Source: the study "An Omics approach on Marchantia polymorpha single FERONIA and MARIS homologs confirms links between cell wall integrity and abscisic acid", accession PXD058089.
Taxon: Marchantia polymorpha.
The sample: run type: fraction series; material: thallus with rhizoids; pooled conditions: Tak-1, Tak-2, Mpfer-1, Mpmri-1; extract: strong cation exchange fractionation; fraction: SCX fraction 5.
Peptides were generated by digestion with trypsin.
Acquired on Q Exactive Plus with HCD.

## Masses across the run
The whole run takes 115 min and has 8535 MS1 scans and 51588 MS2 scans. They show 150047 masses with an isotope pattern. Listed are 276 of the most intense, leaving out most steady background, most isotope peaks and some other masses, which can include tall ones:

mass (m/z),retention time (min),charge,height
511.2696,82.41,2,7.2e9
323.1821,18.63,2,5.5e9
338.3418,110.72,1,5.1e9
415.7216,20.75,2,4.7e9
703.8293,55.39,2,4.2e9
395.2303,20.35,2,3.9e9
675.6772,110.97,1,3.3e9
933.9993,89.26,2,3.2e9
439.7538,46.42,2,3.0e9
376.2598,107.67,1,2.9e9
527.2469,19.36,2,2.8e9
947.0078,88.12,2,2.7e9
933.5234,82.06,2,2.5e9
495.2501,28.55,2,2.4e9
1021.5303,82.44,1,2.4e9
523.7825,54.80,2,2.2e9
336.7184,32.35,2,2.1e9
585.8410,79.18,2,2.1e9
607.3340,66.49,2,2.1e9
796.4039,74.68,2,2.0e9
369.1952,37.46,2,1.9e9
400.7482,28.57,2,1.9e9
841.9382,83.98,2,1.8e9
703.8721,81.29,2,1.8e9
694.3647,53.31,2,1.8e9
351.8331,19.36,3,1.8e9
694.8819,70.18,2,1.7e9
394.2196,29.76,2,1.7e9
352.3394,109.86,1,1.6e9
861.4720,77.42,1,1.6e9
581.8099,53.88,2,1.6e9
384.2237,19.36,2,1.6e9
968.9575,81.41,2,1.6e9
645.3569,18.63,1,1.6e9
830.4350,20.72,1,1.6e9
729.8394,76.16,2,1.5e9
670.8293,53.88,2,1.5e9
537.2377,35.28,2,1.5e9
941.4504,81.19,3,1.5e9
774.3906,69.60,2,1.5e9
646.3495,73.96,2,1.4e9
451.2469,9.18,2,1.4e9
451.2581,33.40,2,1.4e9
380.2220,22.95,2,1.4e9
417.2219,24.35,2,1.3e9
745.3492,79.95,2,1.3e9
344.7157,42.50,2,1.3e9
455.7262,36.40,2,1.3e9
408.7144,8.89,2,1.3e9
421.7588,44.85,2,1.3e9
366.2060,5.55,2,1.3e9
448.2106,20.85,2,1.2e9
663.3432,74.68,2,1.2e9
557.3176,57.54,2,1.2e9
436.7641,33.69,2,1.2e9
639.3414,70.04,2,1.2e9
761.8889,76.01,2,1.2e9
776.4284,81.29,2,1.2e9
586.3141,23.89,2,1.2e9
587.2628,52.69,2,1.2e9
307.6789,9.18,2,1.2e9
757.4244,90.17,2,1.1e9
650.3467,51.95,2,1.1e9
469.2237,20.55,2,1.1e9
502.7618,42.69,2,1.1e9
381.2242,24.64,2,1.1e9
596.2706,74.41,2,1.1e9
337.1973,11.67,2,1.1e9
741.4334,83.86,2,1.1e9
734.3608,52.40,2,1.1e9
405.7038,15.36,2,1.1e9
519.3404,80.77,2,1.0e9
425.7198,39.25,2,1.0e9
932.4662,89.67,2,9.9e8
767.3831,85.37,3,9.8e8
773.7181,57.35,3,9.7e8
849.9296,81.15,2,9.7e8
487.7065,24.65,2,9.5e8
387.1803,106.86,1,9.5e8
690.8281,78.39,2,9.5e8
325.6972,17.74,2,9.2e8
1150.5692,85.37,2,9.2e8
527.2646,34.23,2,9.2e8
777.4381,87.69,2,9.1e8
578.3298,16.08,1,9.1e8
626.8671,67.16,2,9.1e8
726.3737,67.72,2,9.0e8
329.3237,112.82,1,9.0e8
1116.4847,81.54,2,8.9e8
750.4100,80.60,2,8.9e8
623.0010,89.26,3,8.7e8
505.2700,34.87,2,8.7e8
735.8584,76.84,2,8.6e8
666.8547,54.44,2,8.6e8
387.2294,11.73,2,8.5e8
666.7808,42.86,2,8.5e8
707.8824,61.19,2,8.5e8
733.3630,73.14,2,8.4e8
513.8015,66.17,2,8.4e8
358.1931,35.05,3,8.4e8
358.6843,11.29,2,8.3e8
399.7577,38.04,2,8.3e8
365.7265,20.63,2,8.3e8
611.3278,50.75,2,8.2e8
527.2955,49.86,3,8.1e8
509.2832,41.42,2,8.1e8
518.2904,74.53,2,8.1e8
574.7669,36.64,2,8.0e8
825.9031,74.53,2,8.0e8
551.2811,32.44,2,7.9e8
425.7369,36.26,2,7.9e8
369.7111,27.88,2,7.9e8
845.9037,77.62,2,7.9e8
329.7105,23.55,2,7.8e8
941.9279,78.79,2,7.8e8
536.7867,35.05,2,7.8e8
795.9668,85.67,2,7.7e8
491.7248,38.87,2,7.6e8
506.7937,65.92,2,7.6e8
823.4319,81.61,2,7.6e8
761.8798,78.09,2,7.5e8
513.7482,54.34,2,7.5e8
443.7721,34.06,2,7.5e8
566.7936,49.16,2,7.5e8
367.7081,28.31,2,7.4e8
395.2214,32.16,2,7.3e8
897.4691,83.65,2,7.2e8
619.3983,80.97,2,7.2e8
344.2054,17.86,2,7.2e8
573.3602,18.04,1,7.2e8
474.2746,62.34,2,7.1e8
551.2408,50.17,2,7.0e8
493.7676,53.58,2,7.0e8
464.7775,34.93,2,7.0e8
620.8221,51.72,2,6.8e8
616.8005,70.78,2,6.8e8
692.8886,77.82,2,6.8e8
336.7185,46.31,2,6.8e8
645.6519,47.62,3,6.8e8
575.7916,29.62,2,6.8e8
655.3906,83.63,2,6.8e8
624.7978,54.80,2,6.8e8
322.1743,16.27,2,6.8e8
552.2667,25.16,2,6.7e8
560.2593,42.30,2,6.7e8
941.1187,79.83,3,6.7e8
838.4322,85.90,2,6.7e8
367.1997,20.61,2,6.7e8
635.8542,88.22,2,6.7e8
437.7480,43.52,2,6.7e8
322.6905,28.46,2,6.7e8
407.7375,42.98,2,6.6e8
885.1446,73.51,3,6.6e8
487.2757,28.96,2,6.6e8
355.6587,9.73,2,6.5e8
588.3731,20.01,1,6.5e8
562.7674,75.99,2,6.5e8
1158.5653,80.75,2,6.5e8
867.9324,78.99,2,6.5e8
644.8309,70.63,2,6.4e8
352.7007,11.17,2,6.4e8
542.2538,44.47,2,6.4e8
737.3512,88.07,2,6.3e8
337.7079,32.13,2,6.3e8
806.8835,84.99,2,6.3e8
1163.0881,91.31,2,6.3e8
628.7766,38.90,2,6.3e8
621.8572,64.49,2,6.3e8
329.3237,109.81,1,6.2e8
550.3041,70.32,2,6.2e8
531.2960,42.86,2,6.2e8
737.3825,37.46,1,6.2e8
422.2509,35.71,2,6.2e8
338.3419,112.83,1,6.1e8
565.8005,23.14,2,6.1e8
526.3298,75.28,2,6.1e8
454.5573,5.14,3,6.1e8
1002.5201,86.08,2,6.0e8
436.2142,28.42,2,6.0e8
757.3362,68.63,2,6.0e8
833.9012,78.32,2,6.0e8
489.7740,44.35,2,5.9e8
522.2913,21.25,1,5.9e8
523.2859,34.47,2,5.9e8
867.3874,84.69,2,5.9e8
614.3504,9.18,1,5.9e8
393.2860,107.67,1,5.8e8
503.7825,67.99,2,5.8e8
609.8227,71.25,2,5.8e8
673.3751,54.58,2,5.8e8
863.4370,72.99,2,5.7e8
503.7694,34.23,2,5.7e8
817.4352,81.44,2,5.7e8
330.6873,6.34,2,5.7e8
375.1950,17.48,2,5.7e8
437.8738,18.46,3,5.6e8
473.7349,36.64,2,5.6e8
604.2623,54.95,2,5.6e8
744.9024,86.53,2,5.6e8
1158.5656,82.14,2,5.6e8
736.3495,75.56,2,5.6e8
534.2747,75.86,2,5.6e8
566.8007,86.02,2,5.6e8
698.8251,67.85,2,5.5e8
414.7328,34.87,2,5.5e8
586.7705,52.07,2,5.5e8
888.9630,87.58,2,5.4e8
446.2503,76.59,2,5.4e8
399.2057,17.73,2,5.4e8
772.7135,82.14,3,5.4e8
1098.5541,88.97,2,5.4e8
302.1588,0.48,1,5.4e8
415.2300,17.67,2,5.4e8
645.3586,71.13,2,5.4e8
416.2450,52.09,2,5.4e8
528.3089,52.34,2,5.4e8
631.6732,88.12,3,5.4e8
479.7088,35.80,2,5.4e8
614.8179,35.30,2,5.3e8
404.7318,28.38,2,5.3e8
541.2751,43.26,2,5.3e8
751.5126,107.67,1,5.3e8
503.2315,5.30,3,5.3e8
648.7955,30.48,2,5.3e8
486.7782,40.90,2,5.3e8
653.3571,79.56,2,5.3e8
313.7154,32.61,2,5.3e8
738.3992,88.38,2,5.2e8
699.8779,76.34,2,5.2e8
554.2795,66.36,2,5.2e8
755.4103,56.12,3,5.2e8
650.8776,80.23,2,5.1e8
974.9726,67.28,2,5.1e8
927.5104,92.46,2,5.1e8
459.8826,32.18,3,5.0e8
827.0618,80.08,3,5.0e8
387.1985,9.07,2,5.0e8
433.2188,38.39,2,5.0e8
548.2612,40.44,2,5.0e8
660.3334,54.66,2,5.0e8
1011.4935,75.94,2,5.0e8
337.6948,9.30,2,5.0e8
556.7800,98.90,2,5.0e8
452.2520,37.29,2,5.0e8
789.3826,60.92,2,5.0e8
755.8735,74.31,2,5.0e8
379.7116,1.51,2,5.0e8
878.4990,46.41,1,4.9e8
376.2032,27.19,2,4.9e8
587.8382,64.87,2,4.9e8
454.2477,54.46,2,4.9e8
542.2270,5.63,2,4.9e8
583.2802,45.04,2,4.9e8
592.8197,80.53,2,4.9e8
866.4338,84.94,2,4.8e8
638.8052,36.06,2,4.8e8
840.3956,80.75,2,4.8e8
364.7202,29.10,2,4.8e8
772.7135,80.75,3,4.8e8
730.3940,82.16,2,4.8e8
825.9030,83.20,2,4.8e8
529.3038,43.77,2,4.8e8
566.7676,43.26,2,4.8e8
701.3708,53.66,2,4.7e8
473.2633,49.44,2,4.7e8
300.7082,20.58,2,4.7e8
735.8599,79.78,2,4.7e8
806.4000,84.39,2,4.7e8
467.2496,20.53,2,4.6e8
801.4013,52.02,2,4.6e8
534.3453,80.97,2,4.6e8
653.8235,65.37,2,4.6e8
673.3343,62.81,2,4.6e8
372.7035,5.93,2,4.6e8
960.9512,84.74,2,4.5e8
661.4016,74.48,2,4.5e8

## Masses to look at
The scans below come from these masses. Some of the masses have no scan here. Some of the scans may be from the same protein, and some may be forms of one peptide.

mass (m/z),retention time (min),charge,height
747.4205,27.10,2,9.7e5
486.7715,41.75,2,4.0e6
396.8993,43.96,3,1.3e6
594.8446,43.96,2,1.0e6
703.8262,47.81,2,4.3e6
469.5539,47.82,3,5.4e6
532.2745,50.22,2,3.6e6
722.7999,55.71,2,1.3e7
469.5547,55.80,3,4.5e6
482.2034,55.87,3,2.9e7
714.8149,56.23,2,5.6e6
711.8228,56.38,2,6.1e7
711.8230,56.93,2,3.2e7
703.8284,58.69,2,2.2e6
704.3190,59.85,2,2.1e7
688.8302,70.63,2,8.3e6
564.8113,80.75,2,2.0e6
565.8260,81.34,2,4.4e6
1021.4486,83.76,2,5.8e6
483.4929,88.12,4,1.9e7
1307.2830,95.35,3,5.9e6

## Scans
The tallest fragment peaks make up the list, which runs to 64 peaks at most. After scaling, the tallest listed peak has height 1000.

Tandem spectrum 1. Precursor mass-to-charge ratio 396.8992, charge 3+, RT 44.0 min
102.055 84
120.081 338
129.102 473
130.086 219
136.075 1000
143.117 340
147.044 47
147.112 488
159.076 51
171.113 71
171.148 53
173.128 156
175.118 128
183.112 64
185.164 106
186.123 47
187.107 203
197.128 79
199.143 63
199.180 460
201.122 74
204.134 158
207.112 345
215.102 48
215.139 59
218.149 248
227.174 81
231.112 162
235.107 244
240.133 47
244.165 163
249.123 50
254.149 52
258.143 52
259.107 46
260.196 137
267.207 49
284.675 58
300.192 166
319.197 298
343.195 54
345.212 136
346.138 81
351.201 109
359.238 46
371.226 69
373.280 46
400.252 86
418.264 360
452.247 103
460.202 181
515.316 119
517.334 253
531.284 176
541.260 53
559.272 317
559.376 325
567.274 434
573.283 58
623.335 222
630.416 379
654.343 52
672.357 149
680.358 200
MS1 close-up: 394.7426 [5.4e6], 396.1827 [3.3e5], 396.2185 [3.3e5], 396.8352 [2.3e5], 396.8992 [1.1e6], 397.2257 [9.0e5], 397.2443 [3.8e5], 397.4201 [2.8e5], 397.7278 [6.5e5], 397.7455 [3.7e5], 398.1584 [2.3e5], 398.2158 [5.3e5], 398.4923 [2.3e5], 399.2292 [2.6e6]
Proposed peptides:
1) DTKDVLVVTAK (prob. 99%)
Peak assignments: 147.112 (y1), 218.149 (y2), 319.197 (y3), 418.264 (y4), 517.334 (y5), 630.416 (y6), 460.202 (b4), 559.272 (b5), 672.357 (b6), 129.102 (y1-H2O), 130.086 (y1-NH3), 201.122 (y2-NH3), 400.252 (y4-H2O), 541.260 (b5-H2O), 654.343 (b6-H2O), 300.192 (int VVT), 343.195 (int KDV), 371.226 (int VVTA)

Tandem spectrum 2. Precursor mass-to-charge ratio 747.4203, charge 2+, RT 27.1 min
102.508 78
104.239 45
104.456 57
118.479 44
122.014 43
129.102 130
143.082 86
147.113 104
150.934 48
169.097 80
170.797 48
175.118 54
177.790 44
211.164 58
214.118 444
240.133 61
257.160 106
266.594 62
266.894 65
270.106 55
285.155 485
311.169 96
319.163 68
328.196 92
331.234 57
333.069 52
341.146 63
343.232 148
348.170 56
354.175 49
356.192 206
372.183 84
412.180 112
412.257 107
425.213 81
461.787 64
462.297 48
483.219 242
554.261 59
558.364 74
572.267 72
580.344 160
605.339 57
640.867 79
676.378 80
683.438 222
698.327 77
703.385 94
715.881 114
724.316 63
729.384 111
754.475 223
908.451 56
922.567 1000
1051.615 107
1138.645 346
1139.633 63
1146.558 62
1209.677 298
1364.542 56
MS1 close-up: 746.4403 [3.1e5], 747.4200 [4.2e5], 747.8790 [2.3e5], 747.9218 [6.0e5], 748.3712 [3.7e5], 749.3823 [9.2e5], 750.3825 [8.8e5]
Proposed peptides:
1) AAAAASEPAPVSKPVK (prob. 99%)
Peak assignments: 147.113 (y1), 343.232 (y3), 558.364 (y5), 754.475 (y7), 922.567 (y9), 461.787 (y9++), 1051.615 (y10), 1138.645 (y11), 1209.677 (y12), 605.339 (y12++), 640.867 (y13++), 676.378 (y14++), 143.082 (b2), 214.118 (b3), 285.155 (b4), 356.192 (b5), 572.267 (b7), 129.102 (y1-H2O), 703.385 (y15-NH3++), 425.213 (b6-H2O), 554.261 (b7-H2O), 257.160 (a4), 328.196 (a5), 169.097 (int PA), 412.257 (int PVSK), 580.344 (int PAPVSK)

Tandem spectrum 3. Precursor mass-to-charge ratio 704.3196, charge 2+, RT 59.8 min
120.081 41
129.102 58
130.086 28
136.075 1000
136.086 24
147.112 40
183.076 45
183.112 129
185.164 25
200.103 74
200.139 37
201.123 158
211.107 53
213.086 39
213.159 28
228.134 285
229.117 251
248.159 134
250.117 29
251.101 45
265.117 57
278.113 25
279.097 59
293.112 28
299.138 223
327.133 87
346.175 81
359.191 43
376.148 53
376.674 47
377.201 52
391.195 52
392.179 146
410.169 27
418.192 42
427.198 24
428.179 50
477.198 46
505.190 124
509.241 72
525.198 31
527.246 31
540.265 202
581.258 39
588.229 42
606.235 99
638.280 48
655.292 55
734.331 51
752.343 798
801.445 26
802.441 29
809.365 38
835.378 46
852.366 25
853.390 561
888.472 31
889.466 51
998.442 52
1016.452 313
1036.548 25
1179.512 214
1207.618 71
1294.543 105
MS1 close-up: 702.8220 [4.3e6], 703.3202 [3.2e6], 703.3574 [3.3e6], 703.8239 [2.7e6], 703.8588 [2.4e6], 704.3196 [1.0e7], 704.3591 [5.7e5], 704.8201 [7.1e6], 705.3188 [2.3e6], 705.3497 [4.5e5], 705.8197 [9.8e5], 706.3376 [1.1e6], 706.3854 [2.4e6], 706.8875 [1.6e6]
Proposed peptides:
1) LN(+0.98)YYTPDYETK (prob. 99%)
Peak assignments: 147.112 (y1), 248.159 (y2), 377.201 (y3), 540.265 (y4), 655.292 (y5), 752.343 (y6), 376.674 (y6++), 853.390 (y7), 427.198 (y7++), 1016.452 (y8), 1179.512 (y9), 1294.543 (y10), 229.117 (b2), 392.179 (b3), 129.102 (y1-H2O), 130.086 (y1-NH3), 359.191 (y3-H2O), 734.331 (y6-H2O), 835.378 (y7-H2O), 418.192 (y7-H2O++), 998.442 (y8-H2O), 581.258 (y9-H2O++), 211.107 (b2-H2O), 638.280 (b5-H2O), 201.123 (a2), 213.086 (int PD), 251.101 (int N(+0.98)Y-CO), 265.117 (int YT), 279.097 (int N(+0.98)Y), 293.112 (int YE), 299.138 (int YY-CO), 327.133 (int YY), 376.148 (int PDY), 410.169 (int YYT-H2O), 428.179 (int YYT), 477.198 (int YTPD), 505.190 (int PDYE), 606.235 (int PDYET), 136.075 (immonium Y)

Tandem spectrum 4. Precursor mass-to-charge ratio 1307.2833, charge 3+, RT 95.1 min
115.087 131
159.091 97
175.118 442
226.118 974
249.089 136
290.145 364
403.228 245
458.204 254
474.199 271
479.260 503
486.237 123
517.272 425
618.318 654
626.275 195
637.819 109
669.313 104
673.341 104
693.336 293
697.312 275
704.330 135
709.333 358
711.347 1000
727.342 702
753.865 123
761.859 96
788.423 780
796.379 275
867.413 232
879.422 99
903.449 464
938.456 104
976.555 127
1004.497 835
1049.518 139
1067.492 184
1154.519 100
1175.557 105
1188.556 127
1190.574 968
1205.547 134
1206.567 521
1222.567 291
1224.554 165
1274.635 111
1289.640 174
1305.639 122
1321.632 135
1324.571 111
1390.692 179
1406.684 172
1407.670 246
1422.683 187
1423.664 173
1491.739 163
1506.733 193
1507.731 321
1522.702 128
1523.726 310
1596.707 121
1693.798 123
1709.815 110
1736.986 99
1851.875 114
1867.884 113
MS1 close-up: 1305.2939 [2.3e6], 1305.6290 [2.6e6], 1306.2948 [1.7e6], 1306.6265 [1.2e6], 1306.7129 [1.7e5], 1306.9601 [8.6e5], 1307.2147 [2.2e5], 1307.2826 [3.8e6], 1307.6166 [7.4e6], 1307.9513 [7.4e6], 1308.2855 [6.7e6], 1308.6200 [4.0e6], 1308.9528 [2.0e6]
Proposed peptides:
1) MTPQPGVPAEEAGAAVAAESSTGTWTTVW(+31.99)TDGLTNLDR (prob. 20%)
2) MTPQPGVPAEEAGAAVAAESSTGTW(+31.99)TTVWTDGLTNLDR (prob. 15%)
3) something else (prob. 65%)
Localization is not certain.
Peak assignments, assuming the first: 175.118 (y1), 290.145 (y2), 403.228 (y3), 517.272 (y4), 618.318 (y5), 788.423 (y7), 903.449 (y8), 1004.497 (y9), 1222.567 (y10), 1321.632 (y11), 1422.683 (y12), 1523.726 (y13), 1709.815 (y14), 1867.884 (y16), 458.204 (b4), 711.347 (b7), 1506.733 (b16), 1205.547 (y10-NH3), 693.336 (b7-H2O), 226.118 (int PQ), 479.260 (int PQPGV), 159.091 (immonium W), 1507.731 (b16 13C)

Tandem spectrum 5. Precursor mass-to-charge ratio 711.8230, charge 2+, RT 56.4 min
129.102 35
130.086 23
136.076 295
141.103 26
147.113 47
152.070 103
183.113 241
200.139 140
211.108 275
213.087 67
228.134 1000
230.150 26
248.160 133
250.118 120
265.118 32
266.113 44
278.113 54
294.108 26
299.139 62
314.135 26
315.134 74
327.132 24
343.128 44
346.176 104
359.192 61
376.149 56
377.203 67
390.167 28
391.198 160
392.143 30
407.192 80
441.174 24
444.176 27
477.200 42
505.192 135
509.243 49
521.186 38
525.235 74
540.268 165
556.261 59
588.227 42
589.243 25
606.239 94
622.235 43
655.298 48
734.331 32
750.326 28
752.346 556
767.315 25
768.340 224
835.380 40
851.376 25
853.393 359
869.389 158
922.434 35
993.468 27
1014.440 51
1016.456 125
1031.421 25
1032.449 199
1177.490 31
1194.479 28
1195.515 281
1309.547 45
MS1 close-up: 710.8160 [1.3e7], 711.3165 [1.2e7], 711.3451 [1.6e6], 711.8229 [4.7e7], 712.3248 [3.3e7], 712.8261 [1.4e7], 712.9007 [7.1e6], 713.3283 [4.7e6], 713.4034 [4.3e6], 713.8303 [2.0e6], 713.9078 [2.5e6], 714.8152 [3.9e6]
Compared with scan 3, the neutral mass is about 15.01 Da heavier. The peaks in common include that scan's y1, y2, y3 and y4. Moved by the same mass: that scan's y10 to 1309.547.
Proposed peptides:
1) LNYYTP(+15.99)DYETK (prob. 60%)
2) something else (prob. 40%)
Peak assignments: 147.113 (y1), 248.160 (y2), 377.203 (y3), 540.268 (y4), 768.340 (y6), 869.389 (y7), 1032.449 (y8), 1195.515 (y9), 1309.547 (y10), 228.134 (b2), 391.198 (b3), 129.102 (y1-H2O), 130.086 (y1-NH3), 230.150 (y2-H2O), 359.192 (y3-H2O), 750.326 (y6-H2O), 851.376 (y7-H2O), 1014.440 (y8-H2O), 211.108 (b2-NH3), 200.139 (a2), 250.118 (int NY-CO), 265.118 (int YT), 278.113 (int NY), 299.139 (int YY-CO), 327.132 (int YY), 392.143 (int P(+15.99)DY), 441.174 (int NYY), 521.186 (int P(+15.99)DYE), 622.235 (int P(+15.99)DYET), 136.076 (immonium Y)

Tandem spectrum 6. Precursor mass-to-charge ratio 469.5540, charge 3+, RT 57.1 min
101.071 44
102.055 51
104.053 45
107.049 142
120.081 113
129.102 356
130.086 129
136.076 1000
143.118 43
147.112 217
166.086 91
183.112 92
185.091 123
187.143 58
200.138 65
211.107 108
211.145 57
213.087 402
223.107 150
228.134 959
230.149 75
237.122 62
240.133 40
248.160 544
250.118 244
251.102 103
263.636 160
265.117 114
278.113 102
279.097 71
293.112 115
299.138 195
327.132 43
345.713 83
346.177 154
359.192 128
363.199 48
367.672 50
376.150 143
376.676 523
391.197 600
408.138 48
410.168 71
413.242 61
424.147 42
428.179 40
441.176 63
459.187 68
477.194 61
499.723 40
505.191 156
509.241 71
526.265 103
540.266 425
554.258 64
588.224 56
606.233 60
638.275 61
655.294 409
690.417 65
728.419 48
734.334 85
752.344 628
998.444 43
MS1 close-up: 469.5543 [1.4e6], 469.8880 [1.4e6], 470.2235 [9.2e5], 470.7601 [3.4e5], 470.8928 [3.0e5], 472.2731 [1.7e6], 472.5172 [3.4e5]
Relative to scan 3, this peptide measures about 0.98 Da lighter. The peaks in common include scan 3's y1, y2, y4, y5, y6 and y6++. Moved by the same mass: that scan's b2 to 228.134, b3 to 391.197.
Proposed peptides:
1) LNYYTPDYETK (prob. 99%)
Peak assignments: 147.112 (y1), 248.160 (y2), 540.266 (y4), 655.294 (y5), 752.344 (y6), 376.676 (y6++), 228.134 (b2), 391.197 (b3), 554.258 (b4), 129.102 (y1-H2O), 130.086 (y1-NH3), 230.149 (y2-H2O), 359.192 (y3-H2O), 734.334 (y6-H2O), 367.672 (y6-H2O++), 998.444 (y8-H2O), 499.723 (y8-H2O++), 211.107 (b2-NH3), 638.275 (b5-NH3), 200.138 (a2), 363.199 (a3), 526.265 (a4), 185.091 (int PD-CO), 213.087 (int PD), 237.122 (int YT-CO), 250.118 (int NY-CO), 251.102 (int DY-CO), 265.117 (int YT), 278.113 (int NY), 279.097 (int DY), 293.112 (int YE), 299.138 (int YY-CO), 327.132 (int YY), 376.150 (int PDY), 408.138 (int DYE), 410.168 (int YYT-H2O), 428.179 (int YYT), 441.176 (int NYY), 477.194 (int YTPD), 505.191 (int PDYE), 102.055 (immonium E), 136.076 (immonium Y)

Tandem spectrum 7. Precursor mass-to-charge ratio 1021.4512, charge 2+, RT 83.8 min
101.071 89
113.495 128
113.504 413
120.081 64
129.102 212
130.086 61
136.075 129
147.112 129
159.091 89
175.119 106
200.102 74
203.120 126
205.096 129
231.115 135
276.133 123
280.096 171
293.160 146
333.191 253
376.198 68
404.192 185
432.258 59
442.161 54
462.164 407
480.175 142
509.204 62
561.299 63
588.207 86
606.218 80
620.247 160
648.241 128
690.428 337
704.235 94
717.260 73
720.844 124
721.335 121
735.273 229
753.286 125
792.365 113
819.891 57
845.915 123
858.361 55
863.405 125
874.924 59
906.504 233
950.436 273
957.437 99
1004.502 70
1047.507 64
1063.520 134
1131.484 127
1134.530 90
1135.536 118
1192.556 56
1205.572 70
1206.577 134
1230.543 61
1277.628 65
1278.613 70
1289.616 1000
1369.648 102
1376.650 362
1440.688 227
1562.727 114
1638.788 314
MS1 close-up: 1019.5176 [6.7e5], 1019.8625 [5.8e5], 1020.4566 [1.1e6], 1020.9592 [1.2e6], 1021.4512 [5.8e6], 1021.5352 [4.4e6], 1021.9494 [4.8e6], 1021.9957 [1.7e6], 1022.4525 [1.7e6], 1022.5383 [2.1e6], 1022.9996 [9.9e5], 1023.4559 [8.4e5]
Proposed peptides:
1) EAC(+47.98)KWSPELSAAC(+57.02)EVWK (prob. 85%)
2) something else (prob. 15%)
Peak assignments: 147.112 (y1), 333.191 (y2), 432.258 (y3), 561.299 (y4), 721.335 (y5), 792.365 (y6), 863.405 (y7), 950.436 (y8), 1063.520 (y9), 1192.556 (y10), 1289.616 (y11), 1376.650 (y12), 1562.727 (y13), 845.915 (y14++), 480.175 (b4), 753.286 (b6), 129.102 (y1-H2O), 130.086 (y1-NH3), 462.164 (b4-H2O), 648.241 (b5-H2O), 735.273 (b6-H2O), 280.096 (int C(+47.98)K), 159.091 (immonium W)

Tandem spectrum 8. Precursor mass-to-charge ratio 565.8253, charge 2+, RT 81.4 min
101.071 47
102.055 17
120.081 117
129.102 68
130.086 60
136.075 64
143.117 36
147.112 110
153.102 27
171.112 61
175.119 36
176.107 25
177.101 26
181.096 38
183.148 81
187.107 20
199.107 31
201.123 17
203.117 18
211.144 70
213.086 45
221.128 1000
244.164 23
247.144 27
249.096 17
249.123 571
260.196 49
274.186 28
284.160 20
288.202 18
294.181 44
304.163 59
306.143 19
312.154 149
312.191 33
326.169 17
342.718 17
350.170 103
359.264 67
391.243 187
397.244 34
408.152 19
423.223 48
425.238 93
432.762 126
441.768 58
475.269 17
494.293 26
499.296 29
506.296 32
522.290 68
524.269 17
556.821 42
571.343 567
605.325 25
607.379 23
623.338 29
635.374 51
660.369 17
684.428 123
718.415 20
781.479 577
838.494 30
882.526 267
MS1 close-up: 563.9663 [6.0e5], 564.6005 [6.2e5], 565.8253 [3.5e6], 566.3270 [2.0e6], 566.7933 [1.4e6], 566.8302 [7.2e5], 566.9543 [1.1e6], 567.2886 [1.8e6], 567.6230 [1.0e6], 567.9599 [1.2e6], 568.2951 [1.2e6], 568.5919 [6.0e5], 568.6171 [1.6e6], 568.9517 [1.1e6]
Proposed peptides:
1) TFTPLPDVLK (prob. 99%)
Peak assignments: 147.112 (y1), 260.196 (y2), 359.264 (y3), 571.343 (y5), 684.428 (y6), 342.718 (y6++), 781.479 (y7), 391.243 (y7++), 882.526 (y8), 441.768 (y8++), 249.123 (b2), 350.170 (b3), 129.102 (y1-H2O), 130.086 (y1-NH3), 432.762 (y8-H2O++), 506.296 (y9-H2O++), 221.128 (a2), 556.821 (p-H2O++), 171.112 (int TP-CO), 181.096 (int TP-H2O), 183.148 (int PL-CO), 199.107 (int TP), 211.144 (int PL), 213.086 (int PD), 294.181 (int TPL-H2O), 312.154 (int PDV), 312.191 (int TPL), 326.169 (int LPD), 423.223 (int PLPD), 425.238 (int LPDV), 522.290 (int PLPDV), 635.374 (int PLPDVL), 120.081 (immonium F)

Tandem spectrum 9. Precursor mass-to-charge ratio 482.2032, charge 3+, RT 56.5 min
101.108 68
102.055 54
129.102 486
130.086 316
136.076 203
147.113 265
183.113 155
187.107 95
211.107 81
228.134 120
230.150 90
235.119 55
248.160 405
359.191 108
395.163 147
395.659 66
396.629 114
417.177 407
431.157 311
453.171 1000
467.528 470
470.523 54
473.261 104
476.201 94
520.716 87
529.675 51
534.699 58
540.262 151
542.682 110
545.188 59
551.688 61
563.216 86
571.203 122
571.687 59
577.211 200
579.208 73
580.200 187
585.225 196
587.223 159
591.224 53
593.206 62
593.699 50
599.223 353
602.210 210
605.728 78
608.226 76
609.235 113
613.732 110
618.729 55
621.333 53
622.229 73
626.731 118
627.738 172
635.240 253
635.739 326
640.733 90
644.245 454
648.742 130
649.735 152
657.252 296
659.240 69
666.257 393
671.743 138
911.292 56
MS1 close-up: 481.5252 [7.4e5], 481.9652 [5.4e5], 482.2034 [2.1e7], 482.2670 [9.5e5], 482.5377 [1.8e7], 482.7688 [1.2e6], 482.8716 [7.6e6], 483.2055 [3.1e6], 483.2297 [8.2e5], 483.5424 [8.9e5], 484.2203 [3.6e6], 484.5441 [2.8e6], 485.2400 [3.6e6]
Compared with scan 6, this peptide measures about 37.95 Da heavier. The peaks in common include that scan's b2, y1, y2 and y4. Shifted by that mass, divided by the ion's charge: scan 6's y6++ to 395.659.
Proposed peptides:
1) LNYYTPDYETK with a potassium ion in place of a proton (+37.956 Da) (unlocalised) (prob. 90%)
Peak assignments: 147.113 (y1), 248.160 (y2), 540.262 (y4), 395.659 (y6++), 609.235 (y9++), 666.257 (y10++), 228.134 (b2), 129.102 (y1-H2O), 130.086 (y1-NH3), 230.150 (y2-H2O), 359.191 (y3-H2O), 657.252 (y10-H2O++), 211.107 (b2-NH3), 476.201 (p-H2O+++), 101.108 (immonium K), 102.055 (immonium E), 136.076 (immonium Y)

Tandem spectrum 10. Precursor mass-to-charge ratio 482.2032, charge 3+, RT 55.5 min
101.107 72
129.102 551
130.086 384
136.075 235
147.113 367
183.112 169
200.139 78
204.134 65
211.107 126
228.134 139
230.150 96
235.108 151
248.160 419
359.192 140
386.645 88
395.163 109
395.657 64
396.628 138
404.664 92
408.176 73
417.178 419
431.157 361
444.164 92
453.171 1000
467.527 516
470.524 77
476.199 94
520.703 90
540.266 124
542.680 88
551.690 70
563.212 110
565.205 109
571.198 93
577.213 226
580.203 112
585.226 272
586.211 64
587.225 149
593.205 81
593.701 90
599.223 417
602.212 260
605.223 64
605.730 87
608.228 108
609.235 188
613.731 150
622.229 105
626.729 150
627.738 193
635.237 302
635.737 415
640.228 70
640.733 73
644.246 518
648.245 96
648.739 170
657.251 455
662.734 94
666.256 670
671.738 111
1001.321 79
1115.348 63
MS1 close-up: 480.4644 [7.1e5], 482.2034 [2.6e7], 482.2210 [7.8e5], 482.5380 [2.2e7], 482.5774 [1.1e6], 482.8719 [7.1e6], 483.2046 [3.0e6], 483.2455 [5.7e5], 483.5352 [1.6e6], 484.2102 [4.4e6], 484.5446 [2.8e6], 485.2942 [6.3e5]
Compared with scan 6, this peptide measures about 37.95 Da heavier. Shared peaks include that scan's b2, y1, y2 and y4.
Proposed peptides:
1) LNYYTPDYETK + a calcium ion in place of two protons (+37.947 Da) (site open) (prob. 90%)
Peak assignments: 147.113 (y1), 248.160 (y2), 540.266 (y4), 609.235 (y9++), 666.256 (y10++), 228.134 (b2), 129.102 (y1-H2O), 130.086 (y1-NH3), 230.150 (y2-H2O), 359.192 (y3-H2O), 386.645 (y6-H2O++), 657.251 (y10-H2O++), 211.107 (b2-NH3), 200.139 (a2), 476.199 (p-H2O+++), 101.107 (immonium K), 136.075 (immonium Y)

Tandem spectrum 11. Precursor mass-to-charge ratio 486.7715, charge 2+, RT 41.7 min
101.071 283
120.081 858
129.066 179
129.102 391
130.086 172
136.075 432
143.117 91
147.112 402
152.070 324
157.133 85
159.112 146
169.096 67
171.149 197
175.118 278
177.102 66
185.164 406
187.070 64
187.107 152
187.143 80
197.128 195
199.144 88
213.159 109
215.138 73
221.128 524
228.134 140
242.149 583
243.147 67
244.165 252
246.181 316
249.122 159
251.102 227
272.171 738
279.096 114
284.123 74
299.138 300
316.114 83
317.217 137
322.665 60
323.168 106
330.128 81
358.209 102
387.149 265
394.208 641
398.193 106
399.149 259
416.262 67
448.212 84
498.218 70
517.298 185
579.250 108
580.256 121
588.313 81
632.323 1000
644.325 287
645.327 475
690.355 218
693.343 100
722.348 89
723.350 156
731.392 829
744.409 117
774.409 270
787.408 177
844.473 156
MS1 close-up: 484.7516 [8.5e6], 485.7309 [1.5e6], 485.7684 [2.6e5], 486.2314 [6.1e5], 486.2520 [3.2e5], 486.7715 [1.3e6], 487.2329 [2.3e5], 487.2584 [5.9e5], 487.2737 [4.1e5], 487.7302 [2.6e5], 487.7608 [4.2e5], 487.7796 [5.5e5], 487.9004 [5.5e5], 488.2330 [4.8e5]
Proposed peptides:
1) GALVDAEAVK (prob. 99%)
Peak assignments: 147.112 (y1), 246.181 (y2), 317.217 (y3), 517.298 (y5), 632.323 (y6), 731.392 (y7), 844.473 (y8), 129.066 (b2), 242.149 (b3), 129.102 (y1-H2O), 130.086 (y1-NH3), 101.071 (a2), 316.114 (int DAE), 387.149 (int DAEA)

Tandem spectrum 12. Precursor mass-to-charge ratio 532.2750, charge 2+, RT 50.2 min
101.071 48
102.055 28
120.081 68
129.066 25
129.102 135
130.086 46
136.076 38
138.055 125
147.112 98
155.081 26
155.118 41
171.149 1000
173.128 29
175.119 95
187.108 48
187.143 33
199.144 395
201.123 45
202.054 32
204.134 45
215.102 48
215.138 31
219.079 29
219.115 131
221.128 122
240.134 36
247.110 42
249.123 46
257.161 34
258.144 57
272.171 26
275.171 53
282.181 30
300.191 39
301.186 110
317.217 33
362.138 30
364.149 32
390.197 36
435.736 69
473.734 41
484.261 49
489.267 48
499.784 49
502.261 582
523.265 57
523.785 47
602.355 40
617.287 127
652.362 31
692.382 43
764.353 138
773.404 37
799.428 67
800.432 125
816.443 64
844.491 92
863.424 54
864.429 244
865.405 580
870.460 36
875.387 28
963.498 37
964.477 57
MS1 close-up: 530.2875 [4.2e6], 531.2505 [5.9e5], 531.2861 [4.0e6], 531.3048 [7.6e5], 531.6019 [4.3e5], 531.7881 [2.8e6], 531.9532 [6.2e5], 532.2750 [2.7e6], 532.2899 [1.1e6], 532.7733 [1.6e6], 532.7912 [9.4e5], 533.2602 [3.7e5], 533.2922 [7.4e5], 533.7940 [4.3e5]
Proposed peptides:
1) VVTFDPTER (prob. 99%)
Peak assignments: 175.119 (y1), 502.261 (y4), 617.287 (y5), 764.353 (y6), 865.405 (y7), 964.477 (y8), 199.144 (b2), 300.191 (b3), 473.734 (y8-H2O++), 282.181 (b3-H2O), 171.149 (a2), 523.265 (p-H2O++), 173.128 (int VT-CO), 201.123 (int VT), 221.128 (int TF-CO), 249.123 (int TF), 364.149 (int TFD), 102.055 (immonium E), 120.081 (immonium F)

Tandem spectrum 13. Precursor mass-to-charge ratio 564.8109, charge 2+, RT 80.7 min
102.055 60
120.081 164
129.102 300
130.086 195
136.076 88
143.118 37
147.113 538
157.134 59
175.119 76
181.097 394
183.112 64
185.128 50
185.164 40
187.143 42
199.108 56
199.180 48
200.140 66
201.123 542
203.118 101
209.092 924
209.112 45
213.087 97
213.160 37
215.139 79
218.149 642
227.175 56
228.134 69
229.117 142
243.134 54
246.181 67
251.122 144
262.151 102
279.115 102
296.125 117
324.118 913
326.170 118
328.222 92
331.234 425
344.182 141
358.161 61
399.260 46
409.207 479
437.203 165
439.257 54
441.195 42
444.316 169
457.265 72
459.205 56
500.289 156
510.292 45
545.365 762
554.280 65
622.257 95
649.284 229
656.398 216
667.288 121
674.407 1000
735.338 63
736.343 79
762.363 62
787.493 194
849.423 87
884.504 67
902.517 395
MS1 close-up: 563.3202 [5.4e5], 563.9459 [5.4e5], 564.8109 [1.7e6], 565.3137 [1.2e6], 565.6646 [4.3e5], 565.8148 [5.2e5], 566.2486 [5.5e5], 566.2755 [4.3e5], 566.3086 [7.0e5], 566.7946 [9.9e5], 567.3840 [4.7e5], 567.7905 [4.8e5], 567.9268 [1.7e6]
Proposed peptides:
1) EPDLETLLAK (prob. 99%)
Peak assignments: 147.113 (y1), 218.149 (y2), 331.234 (y3), 444.316 (y4), 545.365 (y5), 674.407 (y6), 787.493 (y7), 902.517 (y8), 500.289 (y9++), 129.102 (y1-H2O), 130.086 (y1-NH3), 200.140 (y2-H2O), 201.123 (y2-NH3), 656.398 (y6-H2O), 884.504 (y8-H2O), 209.092 (b2-H2O), 324.118 (b3-H2O), 437.203 (b4-H2O), 667.288 (b6-H2O), 102.055 (a1), 199.108 (a2), 157.134 (int LA-CO), 185.128 (int LA), 187.143 (int TL-CO), 199.180 (int LL-CO), 213.087 (int PD), 215.139 (int TL), 227.175 (int LL), 229.117 (int DL), 243.134 (int LE), 326.170 (int PDL), 328.222 (int TLL), 344.182 (int LET), 358.161 (int DLE), 399.260 (int TLLA), 457.265 (int LETL), 459.205 (int DLET)

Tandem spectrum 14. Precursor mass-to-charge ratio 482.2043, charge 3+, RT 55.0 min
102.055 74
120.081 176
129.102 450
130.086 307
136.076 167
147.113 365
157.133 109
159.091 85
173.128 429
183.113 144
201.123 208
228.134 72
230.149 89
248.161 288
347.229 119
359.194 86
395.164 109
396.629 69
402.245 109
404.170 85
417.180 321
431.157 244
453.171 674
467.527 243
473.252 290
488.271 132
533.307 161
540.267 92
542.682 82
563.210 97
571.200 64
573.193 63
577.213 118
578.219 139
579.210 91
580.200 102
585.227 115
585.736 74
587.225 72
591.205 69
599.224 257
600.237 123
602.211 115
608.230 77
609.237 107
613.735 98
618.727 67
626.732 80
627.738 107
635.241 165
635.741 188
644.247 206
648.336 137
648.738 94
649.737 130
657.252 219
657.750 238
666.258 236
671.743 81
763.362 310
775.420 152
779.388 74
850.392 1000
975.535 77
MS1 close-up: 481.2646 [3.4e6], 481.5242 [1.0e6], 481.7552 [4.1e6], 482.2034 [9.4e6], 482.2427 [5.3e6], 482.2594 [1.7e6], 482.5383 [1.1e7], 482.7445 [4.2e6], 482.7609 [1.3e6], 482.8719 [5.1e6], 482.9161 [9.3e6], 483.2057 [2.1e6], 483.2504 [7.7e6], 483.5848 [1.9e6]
Same precursor as scan 9, but 2 min earlier. Shared peaks include that scan's b2, y1, y2, y4, y9++ and y10++.
Proposed peptides:
1) LNYYTPDYETK and a potassium ion in place of a proton (+37.956 Da), position not fixed by the fragments (prob. 90%)
Peak assignments: 147.113 (y1), 248.161 (y2), 540.267 (y4), 609.237 (y9++), 666.258 (y10++), 228.134 (b2), 129.102 (y1-H2O), 130.086 (y1-NH3), 230.149 (y2-H2O), 359.194 (y3-H2O), 600.237 (y9-H2O++), 657.252 (y10-H2O++), 657.750 (y10-NH3++), 102.055 (immonium E), 136.076 (immonium Y)

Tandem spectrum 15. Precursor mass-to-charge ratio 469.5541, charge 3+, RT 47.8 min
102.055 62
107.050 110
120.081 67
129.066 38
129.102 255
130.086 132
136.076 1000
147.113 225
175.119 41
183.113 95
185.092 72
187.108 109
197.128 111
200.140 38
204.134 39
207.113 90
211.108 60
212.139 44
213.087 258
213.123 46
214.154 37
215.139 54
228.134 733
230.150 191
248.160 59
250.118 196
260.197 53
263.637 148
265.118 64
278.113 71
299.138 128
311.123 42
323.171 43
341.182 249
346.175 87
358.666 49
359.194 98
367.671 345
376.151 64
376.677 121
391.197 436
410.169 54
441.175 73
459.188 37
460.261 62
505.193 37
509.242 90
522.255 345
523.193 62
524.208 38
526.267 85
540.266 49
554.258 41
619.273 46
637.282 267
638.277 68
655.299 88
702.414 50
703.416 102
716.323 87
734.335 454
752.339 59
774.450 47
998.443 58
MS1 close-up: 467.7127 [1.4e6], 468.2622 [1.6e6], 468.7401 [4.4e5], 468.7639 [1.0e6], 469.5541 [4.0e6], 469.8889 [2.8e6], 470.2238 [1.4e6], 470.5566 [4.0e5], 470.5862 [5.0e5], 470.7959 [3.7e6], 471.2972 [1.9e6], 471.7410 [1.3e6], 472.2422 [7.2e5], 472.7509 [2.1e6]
Same precursor as scan 6, but 9 min earlier. Shared peaks include that scan's b2, b3, b4, y1, y2, y4, y6 and y6++.
Proposed peptides:
1) LNYYTPDYETK (prob. 99%)
Peak assignments: 147.113 (y1), 248.160 (y2), 540.266 (y4), 752.339 (y6), 376.677 (y6++), 228.134 (b2), 391.197 (b3), 554.258 (b4), 129.102 (y1-H2O), 130.086 (y1-NH3), 230.150 (y2-H2O), 359.194 (y3-H2O), 522.255 (y4-H2O), 637.282 (y5-H2O), 734.335 (y6-H2O), 367.671 (y6-H2O++), 998.443 (y8-H2O), 211.108 (b2-NH3), 638.277 (b5-NH3), 200.140 (a2), 526.267 (a4), 185.092 (int PD-CO), 213.087 (int PD), 250.118 (int NY-CO), 265.118 (int YT), 278.113 (int NY), 376.151 (int PDY), 441.175 (int NYY), 505.193 (int PDYE), 102.055 (immonium E), 136.076 (immonium Y)

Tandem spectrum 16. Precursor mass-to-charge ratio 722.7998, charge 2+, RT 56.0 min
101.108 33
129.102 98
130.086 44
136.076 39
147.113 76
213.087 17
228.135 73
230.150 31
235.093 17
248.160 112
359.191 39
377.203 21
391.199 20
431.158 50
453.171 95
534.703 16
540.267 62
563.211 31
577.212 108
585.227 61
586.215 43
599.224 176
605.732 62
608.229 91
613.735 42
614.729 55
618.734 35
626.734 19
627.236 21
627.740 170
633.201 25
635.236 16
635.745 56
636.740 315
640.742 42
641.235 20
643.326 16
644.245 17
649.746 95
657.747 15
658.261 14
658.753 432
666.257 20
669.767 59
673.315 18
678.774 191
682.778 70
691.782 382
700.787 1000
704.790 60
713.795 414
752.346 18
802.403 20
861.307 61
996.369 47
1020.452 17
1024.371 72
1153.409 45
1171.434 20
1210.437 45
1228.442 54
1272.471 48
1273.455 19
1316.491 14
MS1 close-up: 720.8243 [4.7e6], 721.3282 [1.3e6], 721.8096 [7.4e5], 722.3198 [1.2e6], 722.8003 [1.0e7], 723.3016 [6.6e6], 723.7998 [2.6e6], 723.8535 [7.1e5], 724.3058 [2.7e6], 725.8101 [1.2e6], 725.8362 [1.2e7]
The same neutral mass as scan 10, at another charge. Shared peaks include that scan's b2, y1, y2, y4 and y10++.
Proposed peptides:
1) LNYYTPDYETK plus a calcium ion in place of two protons (+37.947 Da), site not determined (prob. 75%)
2) something else (prob. 25%)
Peak assignments: 147.113 (y1), 248.160 (y2), 377.203 (y3), 540.267 (y4), 666.257 (y10++), 228.135 (b2), 391.199 (b3), 129.102 (y1-H2O), 130.086 (y1-NH3), 230.150 (y2-H2O), 359.191 (y3-H2O), 657.747 (y10-NH3++), 713.795 (p-H2O++), 101.108 (immonium K), 136.076 (immonium Y)

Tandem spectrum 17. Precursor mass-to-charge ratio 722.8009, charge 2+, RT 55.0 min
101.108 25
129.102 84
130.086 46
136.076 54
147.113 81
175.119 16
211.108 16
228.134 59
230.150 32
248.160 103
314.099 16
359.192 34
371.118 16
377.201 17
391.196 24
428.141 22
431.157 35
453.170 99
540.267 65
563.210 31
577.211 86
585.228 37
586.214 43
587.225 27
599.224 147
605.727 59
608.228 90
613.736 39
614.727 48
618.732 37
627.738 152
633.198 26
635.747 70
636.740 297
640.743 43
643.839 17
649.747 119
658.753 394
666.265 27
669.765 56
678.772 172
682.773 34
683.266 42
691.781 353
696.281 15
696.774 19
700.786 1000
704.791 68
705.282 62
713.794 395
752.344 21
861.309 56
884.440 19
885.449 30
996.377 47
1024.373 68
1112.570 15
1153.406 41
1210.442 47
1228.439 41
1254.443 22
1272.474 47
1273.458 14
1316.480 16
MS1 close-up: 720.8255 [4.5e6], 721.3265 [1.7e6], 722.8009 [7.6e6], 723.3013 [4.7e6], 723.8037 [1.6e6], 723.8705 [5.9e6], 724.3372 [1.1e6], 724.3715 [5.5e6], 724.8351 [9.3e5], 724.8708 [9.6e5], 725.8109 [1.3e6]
The same neutral mass as scan 10, at another charge. Shared peaks include scan 10's b2, y1, y2, y4 and y10++.
Proposed peptides:
1) LNYYTPDYETK with a calcium ion in place of two protons (+37.947 Da) (unlocalised) (prob. 75%)
2) something else (prob. 25%)
Peak assignments: 147.113 (y1), 248.160 (y2), 377.201 (y3), 540.267 (y4), 666.265 (y10++), 228.134 (b2), 391.196 (b3), 129.102 (y1-H2O), 130.086 (y1-NH3), 230.150 (y2-H2O), 359.192 (y3-H2O), 211.108 (b2-NH3), 713.794 (p-H2O++), 101.108 (immonium K), 136.076 (immonium Y)

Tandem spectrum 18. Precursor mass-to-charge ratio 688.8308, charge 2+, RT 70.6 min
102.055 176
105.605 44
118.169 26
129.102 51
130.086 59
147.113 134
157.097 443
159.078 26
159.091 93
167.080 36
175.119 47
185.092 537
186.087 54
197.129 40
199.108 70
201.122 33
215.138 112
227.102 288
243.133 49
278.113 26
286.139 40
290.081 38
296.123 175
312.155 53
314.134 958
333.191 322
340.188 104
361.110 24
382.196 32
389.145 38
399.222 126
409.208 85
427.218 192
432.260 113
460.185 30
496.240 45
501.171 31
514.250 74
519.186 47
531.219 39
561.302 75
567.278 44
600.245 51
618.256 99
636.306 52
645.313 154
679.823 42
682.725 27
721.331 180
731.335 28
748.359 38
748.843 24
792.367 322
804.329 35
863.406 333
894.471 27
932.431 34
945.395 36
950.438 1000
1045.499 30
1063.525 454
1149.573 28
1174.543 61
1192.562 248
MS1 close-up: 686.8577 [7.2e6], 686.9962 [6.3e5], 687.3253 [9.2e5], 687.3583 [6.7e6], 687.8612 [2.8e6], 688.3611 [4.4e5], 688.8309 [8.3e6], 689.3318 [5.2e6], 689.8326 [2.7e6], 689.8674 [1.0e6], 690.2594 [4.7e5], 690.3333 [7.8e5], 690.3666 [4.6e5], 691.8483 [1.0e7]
Against scan 7, the neutral mass is about 665.24 Da lighter. Recurring here: that scan's y3, y4, y5, y6, y7, y8, y9 and y10.
Proposed peptides:
1) SPELSAAC(+57.02)EVWK (prob. 99%)
Peak assignments: 147.113 (y1), 333.191 (y2), 432.260 (y3), 561.302 (y4), 721.331 (y5), 792.367 (y6), 863.406 (y7), 950.438 (y8), 1063.525 (y9), 1192.562 (y10), 645.313 (y11++), 185.092 (b2), 314.134 (b3), 427.218 (b4), 514.250 (b5), 945.395 (b9), 129.102 (y1-H2O), 130.086 (y1-NH3), 932.431 (y8-H2O), 636.306 (y11-H2O++), 167.080 (b2-H2O), 296.123 (b3-H2O), 409.208 (b4-H2O), 496.240 (b5-H2O), 567.278 (b6-H2O), 157.097 (a2), 286.139 (a3), 399.222 (a4), 679.823 (p-H2O++), 159.078 (int SA), 199.108 (int PE-CO), 201.122 (int LS), 215.138 (int EL-CO), 227.102 (int PE), 243.133 (int EL), 290.081 (int C(+57.02)E), 340.188 (int PEL), 389.145 (int C(+57.02)EV), 460.185 (int AC(+57.02)EV), 102.055 (immonium E), 159.091 (immonium W)

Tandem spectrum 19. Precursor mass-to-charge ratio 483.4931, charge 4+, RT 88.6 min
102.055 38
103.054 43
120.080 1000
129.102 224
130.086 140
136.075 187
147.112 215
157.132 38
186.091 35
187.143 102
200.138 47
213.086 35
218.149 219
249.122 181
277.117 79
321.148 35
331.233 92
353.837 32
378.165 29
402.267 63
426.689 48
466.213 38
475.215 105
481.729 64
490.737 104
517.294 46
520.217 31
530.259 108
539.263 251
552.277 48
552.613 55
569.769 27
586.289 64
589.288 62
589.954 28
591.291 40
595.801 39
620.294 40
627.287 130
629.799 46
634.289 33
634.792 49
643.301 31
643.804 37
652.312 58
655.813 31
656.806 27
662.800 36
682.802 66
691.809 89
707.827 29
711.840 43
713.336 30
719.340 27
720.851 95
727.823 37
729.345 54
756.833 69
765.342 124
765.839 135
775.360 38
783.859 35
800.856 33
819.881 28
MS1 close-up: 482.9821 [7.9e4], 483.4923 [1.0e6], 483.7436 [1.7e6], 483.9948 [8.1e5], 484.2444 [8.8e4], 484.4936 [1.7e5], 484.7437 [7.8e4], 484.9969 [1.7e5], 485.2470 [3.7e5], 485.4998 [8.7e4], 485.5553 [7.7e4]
Proposed peptides: unidentified

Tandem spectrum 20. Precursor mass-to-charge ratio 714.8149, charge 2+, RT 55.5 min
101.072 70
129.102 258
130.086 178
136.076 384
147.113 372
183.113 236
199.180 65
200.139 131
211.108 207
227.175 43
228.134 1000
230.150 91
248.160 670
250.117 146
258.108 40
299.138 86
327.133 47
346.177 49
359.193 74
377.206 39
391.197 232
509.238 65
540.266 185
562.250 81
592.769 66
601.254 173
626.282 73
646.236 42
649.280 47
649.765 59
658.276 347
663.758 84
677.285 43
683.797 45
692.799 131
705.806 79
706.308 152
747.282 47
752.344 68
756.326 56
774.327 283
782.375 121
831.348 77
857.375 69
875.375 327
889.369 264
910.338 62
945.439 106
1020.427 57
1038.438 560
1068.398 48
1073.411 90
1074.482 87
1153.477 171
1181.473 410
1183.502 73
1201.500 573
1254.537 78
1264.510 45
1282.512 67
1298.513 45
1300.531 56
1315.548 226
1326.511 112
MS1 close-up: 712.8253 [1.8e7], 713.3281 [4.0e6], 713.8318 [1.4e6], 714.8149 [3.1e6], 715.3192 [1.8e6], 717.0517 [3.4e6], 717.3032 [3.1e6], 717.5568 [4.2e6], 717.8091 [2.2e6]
Relative to scan 15, this peptide measures about 21.97 Da heavier. Recurring here: scan 15's b2, b3, y1, y2 and y4. Shifted by that mass: scan 15's y6 to 774.327.
Proposed peptides:
1) LNYYTPDYETK, carrying a sodium ion in place of a proton (+21.982 Da) at an undetermined site (prob. 90%)
Peak assignments: 147.113 (y1), 248.160 (y2), 377.206 (y3), 540.266 (y4), 774.327 (y6), 875.375 (y7), 1038.438 (y8), 1201.500 (y9), 601.254 (y9++), 1315.548 (y10), 658.276 (y10++), 228.134 (b2), 391.197 (b3), 889.369 (b7), 1181.473 (b9), 1282.512 (b10), 129.102 (y1-H2O), 130.086 (y1-NH3), 230.150 (y2-H2O), 359.193 (y3-H2O), 1020.427 (y8-H2O), 1298.513 (y10-NH3), 649.765 (y10-NH3++), 211.108 (b2-NH3), 1264.510 (b10-H2O), 200.139 (a2), 1153.477 (a9), 705.806 (p-H2O++), 706.308 (p-NH3++), 299.138 (int YY-CO), 327.133 (int YY), 136.076 (immonium Y)

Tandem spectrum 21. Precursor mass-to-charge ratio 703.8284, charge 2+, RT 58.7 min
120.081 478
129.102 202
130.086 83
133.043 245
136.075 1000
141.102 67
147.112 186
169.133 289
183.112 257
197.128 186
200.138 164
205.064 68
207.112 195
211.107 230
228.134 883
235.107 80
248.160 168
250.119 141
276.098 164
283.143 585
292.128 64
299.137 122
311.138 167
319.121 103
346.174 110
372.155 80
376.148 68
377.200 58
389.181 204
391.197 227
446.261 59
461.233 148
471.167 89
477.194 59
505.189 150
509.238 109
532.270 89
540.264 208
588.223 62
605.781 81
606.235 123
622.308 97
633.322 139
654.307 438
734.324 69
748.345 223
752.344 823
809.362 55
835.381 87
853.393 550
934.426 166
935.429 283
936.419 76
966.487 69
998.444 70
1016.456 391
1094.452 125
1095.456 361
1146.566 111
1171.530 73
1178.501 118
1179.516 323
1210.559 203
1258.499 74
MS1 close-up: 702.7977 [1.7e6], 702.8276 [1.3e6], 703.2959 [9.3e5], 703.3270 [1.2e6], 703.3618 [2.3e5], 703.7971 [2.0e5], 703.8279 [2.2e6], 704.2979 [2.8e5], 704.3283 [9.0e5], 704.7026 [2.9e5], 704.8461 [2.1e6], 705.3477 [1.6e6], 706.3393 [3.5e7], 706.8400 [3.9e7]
Same neutral mass as scan 15, in a different charge state, but 11 min later. Shared peaks include that scan's b2, b3, y1, y2, y4 and y6.
Proposed peptides:
1) LNYYTPDYETK (prob. 99%)
Peak assignments: 147.112 (y1), 248.160 (y2), 377.200 (y3), 540.264 (y4), 752.344 (y6), 853.393 (y7), 1016.456 (y8), 1179.516 (y9), 228.134 (b2), 391.197 (b3), 129.102 (y1-H2O), 130.086 (y1-NH3), 835.381 (y7-H2O), 998.444 (y8-H2O), 211.107 (b2-NH3), 200.138 (a2), 376.148 (int PDY), 477.194 (int YTPD), 505.189 (int PDYE), 606.235 (int PDYET), 136.075 (immonium Y)
Likely also present: FYC(+57.02)WDTAGQEK/2 at m/z 702.80, with 311.138 (b2), 461.233 (y4), 471.167 (b3), 532.270 (y5), 633.322 (y6), 748.345 (y7), 934.426 (y8), 1094.452 (y9)

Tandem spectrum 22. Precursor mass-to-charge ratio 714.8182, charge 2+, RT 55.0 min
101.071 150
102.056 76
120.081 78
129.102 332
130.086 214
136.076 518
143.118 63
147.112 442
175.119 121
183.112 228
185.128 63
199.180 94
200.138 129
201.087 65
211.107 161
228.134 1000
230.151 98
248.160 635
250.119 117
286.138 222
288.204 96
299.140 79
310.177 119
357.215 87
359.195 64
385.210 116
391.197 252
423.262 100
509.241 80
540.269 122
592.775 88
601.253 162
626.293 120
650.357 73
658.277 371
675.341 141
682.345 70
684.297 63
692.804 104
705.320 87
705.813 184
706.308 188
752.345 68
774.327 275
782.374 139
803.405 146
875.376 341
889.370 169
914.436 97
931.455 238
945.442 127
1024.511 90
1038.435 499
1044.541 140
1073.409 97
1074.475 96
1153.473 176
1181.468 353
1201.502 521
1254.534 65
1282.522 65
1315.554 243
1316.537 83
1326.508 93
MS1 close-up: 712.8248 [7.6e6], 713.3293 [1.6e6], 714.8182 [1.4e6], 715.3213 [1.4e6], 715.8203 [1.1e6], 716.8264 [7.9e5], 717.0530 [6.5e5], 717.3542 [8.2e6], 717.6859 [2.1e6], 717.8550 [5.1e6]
Same precursor as scan 20. Shared peaks include that scan's y4, y6, y7, y8, y9, y9++, y10 and y10++.
Proposed peptides:
1) LNYYTPDYETK plus a sodium ion in place of a proton (+21.982 Da), site not determined (prob. 90%)
Peak assignments: 147.112 (y1), 248.160 (y2), 540.269 (y4), 774.327 (y6), 875.376 (y7), 1038.435 (y8), 1201.502 (y9), 601.253 (y9++), 1315.554 (y10), 658.277 (y10++), 228.134 (b2), 391.197 (b3), 889.370 (b7), 1181.468 (b9), 1282.522 (b10), 129.102 (y1-H2O), 130.086 (y1-NH3), 230.151 (y2-H2O), 359.195 (y3-H2O), 211.107 (b2-NH3), 200.138 (a2), 1153.473 (a9), 1254.534 (a10), 705.813 (p-H2O++), 706.308 (p-NH3++), 102.056 (immonium E), 136.076 (immonium Y)

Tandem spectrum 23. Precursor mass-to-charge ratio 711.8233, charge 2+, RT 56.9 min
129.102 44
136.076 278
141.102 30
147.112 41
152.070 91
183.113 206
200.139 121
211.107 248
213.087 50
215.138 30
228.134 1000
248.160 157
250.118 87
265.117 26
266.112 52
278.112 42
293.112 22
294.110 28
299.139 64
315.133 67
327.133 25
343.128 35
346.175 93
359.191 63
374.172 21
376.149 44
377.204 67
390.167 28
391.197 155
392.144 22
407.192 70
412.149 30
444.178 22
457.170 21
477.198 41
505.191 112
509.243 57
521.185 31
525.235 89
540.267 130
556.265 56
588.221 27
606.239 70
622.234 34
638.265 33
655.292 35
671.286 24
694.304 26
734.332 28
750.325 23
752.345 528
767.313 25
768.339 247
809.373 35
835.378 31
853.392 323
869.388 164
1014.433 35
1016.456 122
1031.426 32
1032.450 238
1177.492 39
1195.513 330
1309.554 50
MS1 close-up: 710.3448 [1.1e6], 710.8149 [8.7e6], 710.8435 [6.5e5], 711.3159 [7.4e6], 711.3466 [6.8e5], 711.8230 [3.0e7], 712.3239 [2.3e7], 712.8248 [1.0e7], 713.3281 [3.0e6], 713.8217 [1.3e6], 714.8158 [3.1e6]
Proposed peptides:
1) LNYYTP(+15.99)DYETK (prob. 30%)
2) something else (prob. 70%)
Peak assignments: 147.112 (y1), 248.160 (y2), 377.204 (y3), 540.267 (y4), 655.292 (y5), 768.339 (y6), 869.388 (y7), 1032.450 (y8), 1195.513 (y9), 1309.554 (y10), 228.134 (b2), 391.197 (b3), 129.102 (y1-H2O), 359.191 (y3-H2O), 638.265 (y5-NH3), 750.325 (y6-H2O), 1014.433 (y8-H2O), 1177.492 (y9-H2O), 211.107 (b2-NH3), 374.172 (b3-NH3), 200.139 (a2), 250.118 (int NY-CO), 265.117 (int YT), 278.112 (int NY), 293.112 (int YE), 299.139 (int YY-CO), 327.133 (int YY), 392.144 (int P(+15.99)DY), 521.185 (int P(+15.99)DYE), 622.234 (int P(+15.99)DYET), 136.076 (immonium Y)

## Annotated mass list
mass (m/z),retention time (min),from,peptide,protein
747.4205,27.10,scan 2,AAAAASEPAPVSKPVK,"ADP,ATP carrier protein (A0A176VMV4)"
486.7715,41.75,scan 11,GALVDAEAVK,"Formate dehydrogenase, mitochondrial (A0AAF6B0Y0)"
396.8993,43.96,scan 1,DTKDVLVVTAK,"ADP,ATP carrier protein (A0A176VMV4)"
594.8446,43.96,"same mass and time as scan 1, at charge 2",DTKDVLVVTAK,"ADP,ATP carrier protein (A0A176VMV4)"
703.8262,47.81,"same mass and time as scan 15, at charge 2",LNYYTPDYETK,a variant or close relative of rbcL
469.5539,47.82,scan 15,LNYYTPDYETK,a variant or close relative of rbcL
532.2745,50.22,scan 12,VVTFDPTER,WD repeat-containing protein 75 second beta-propeller domain-containing protein (A0A176W9P8)
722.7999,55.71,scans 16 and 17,"LNYYTPDYETK and a calcium ion in place of two protons (+37.947 Da), position not fixed by the fragments (uncertain)","a variant or close relative of rbcL, if the peptide is right"
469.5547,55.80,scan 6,LNYYTPDYETK,a variant or close relative of rbcL
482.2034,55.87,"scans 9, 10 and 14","LNYYTPDYETK and a potassium ion in place of a proton (+37.956 Da), position not fixed by the fragments",a variant or close relative of rbcL
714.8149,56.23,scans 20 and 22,"LNYYTPDYETK plus a sodium ion in place of a proton (+21.982 Da), site not determined",a variant or close relative of rbcL
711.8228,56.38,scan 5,LNYYTP(+15.99)DYETK (uncertain),"a variant or close relative of rbcL, if the peptide is right"
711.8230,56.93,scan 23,LNYYTP(+15.99)DYETK (only a guess),"a variant or close relative of rbcL, if the peptide is right"
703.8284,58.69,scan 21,LNYYTPDYETK,a variant or close relative of rbcL
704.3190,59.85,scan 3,LN(+0.98)YYTPDYETK,a variant or close relative of rbcL
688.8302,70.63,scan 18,SPELSAAC(+57.02)EVWK,a variant or close relative of rbcL
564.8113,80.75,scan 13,EPDLETLLAK,"Formate dehydrogenase, mitochondrial (A0AAF6B0Y0)"
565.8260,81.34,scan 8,TFTPLPDVLK,WD repeat-containing protein 75 second beta-propeller domain-containing protein (A0A176W9P8)
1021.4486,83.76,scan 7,EAC(+47.98)KWSPELSAAC(+57.02)EVWK,a variant or close relative of rbcL
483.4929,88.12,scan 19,not assigned,-
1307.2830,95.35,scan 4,MTPQPGVPAEEAGAAVAAESSTGTWTTVW(+31.99)TDGLTNLDR (only a guess),"a variant or close relative of rbcL, if the peptide is right"

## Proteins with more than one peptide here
- Scans 1 and 2: 2 peptides of ADP,ATP carrier protein (AXG93_3491s1200, A0A176VMV4). These scans cover residues 124-139 and 171-181 of its 716 residues.
- Scans 3, 6, 7, 9, 10, 14, 15, 18, 20, 21 and 22: 3 peptides of Ribulose bisphosphate carboxylase large chain (rbcL, P06292) or of its close relatives. Scans 4, 5, 16, 17 and 23 may belong here too.
- Scans 8 and 12: 2 peptides of WD repeat-containing protein 75 second beta-propeller domain-containing protein (AXG93_3678s1020, A0A176W9P8). These scans cover residues 224-232 and 379-388 of its 855 residues.
- Scans 11 and 13: 2 peptides of Formate dehydrogenase, mitochondrial (Mp_3g14970, A0AAF6B0Y0). These scans cover residues 267-276 and 314-323 of its 407 residues.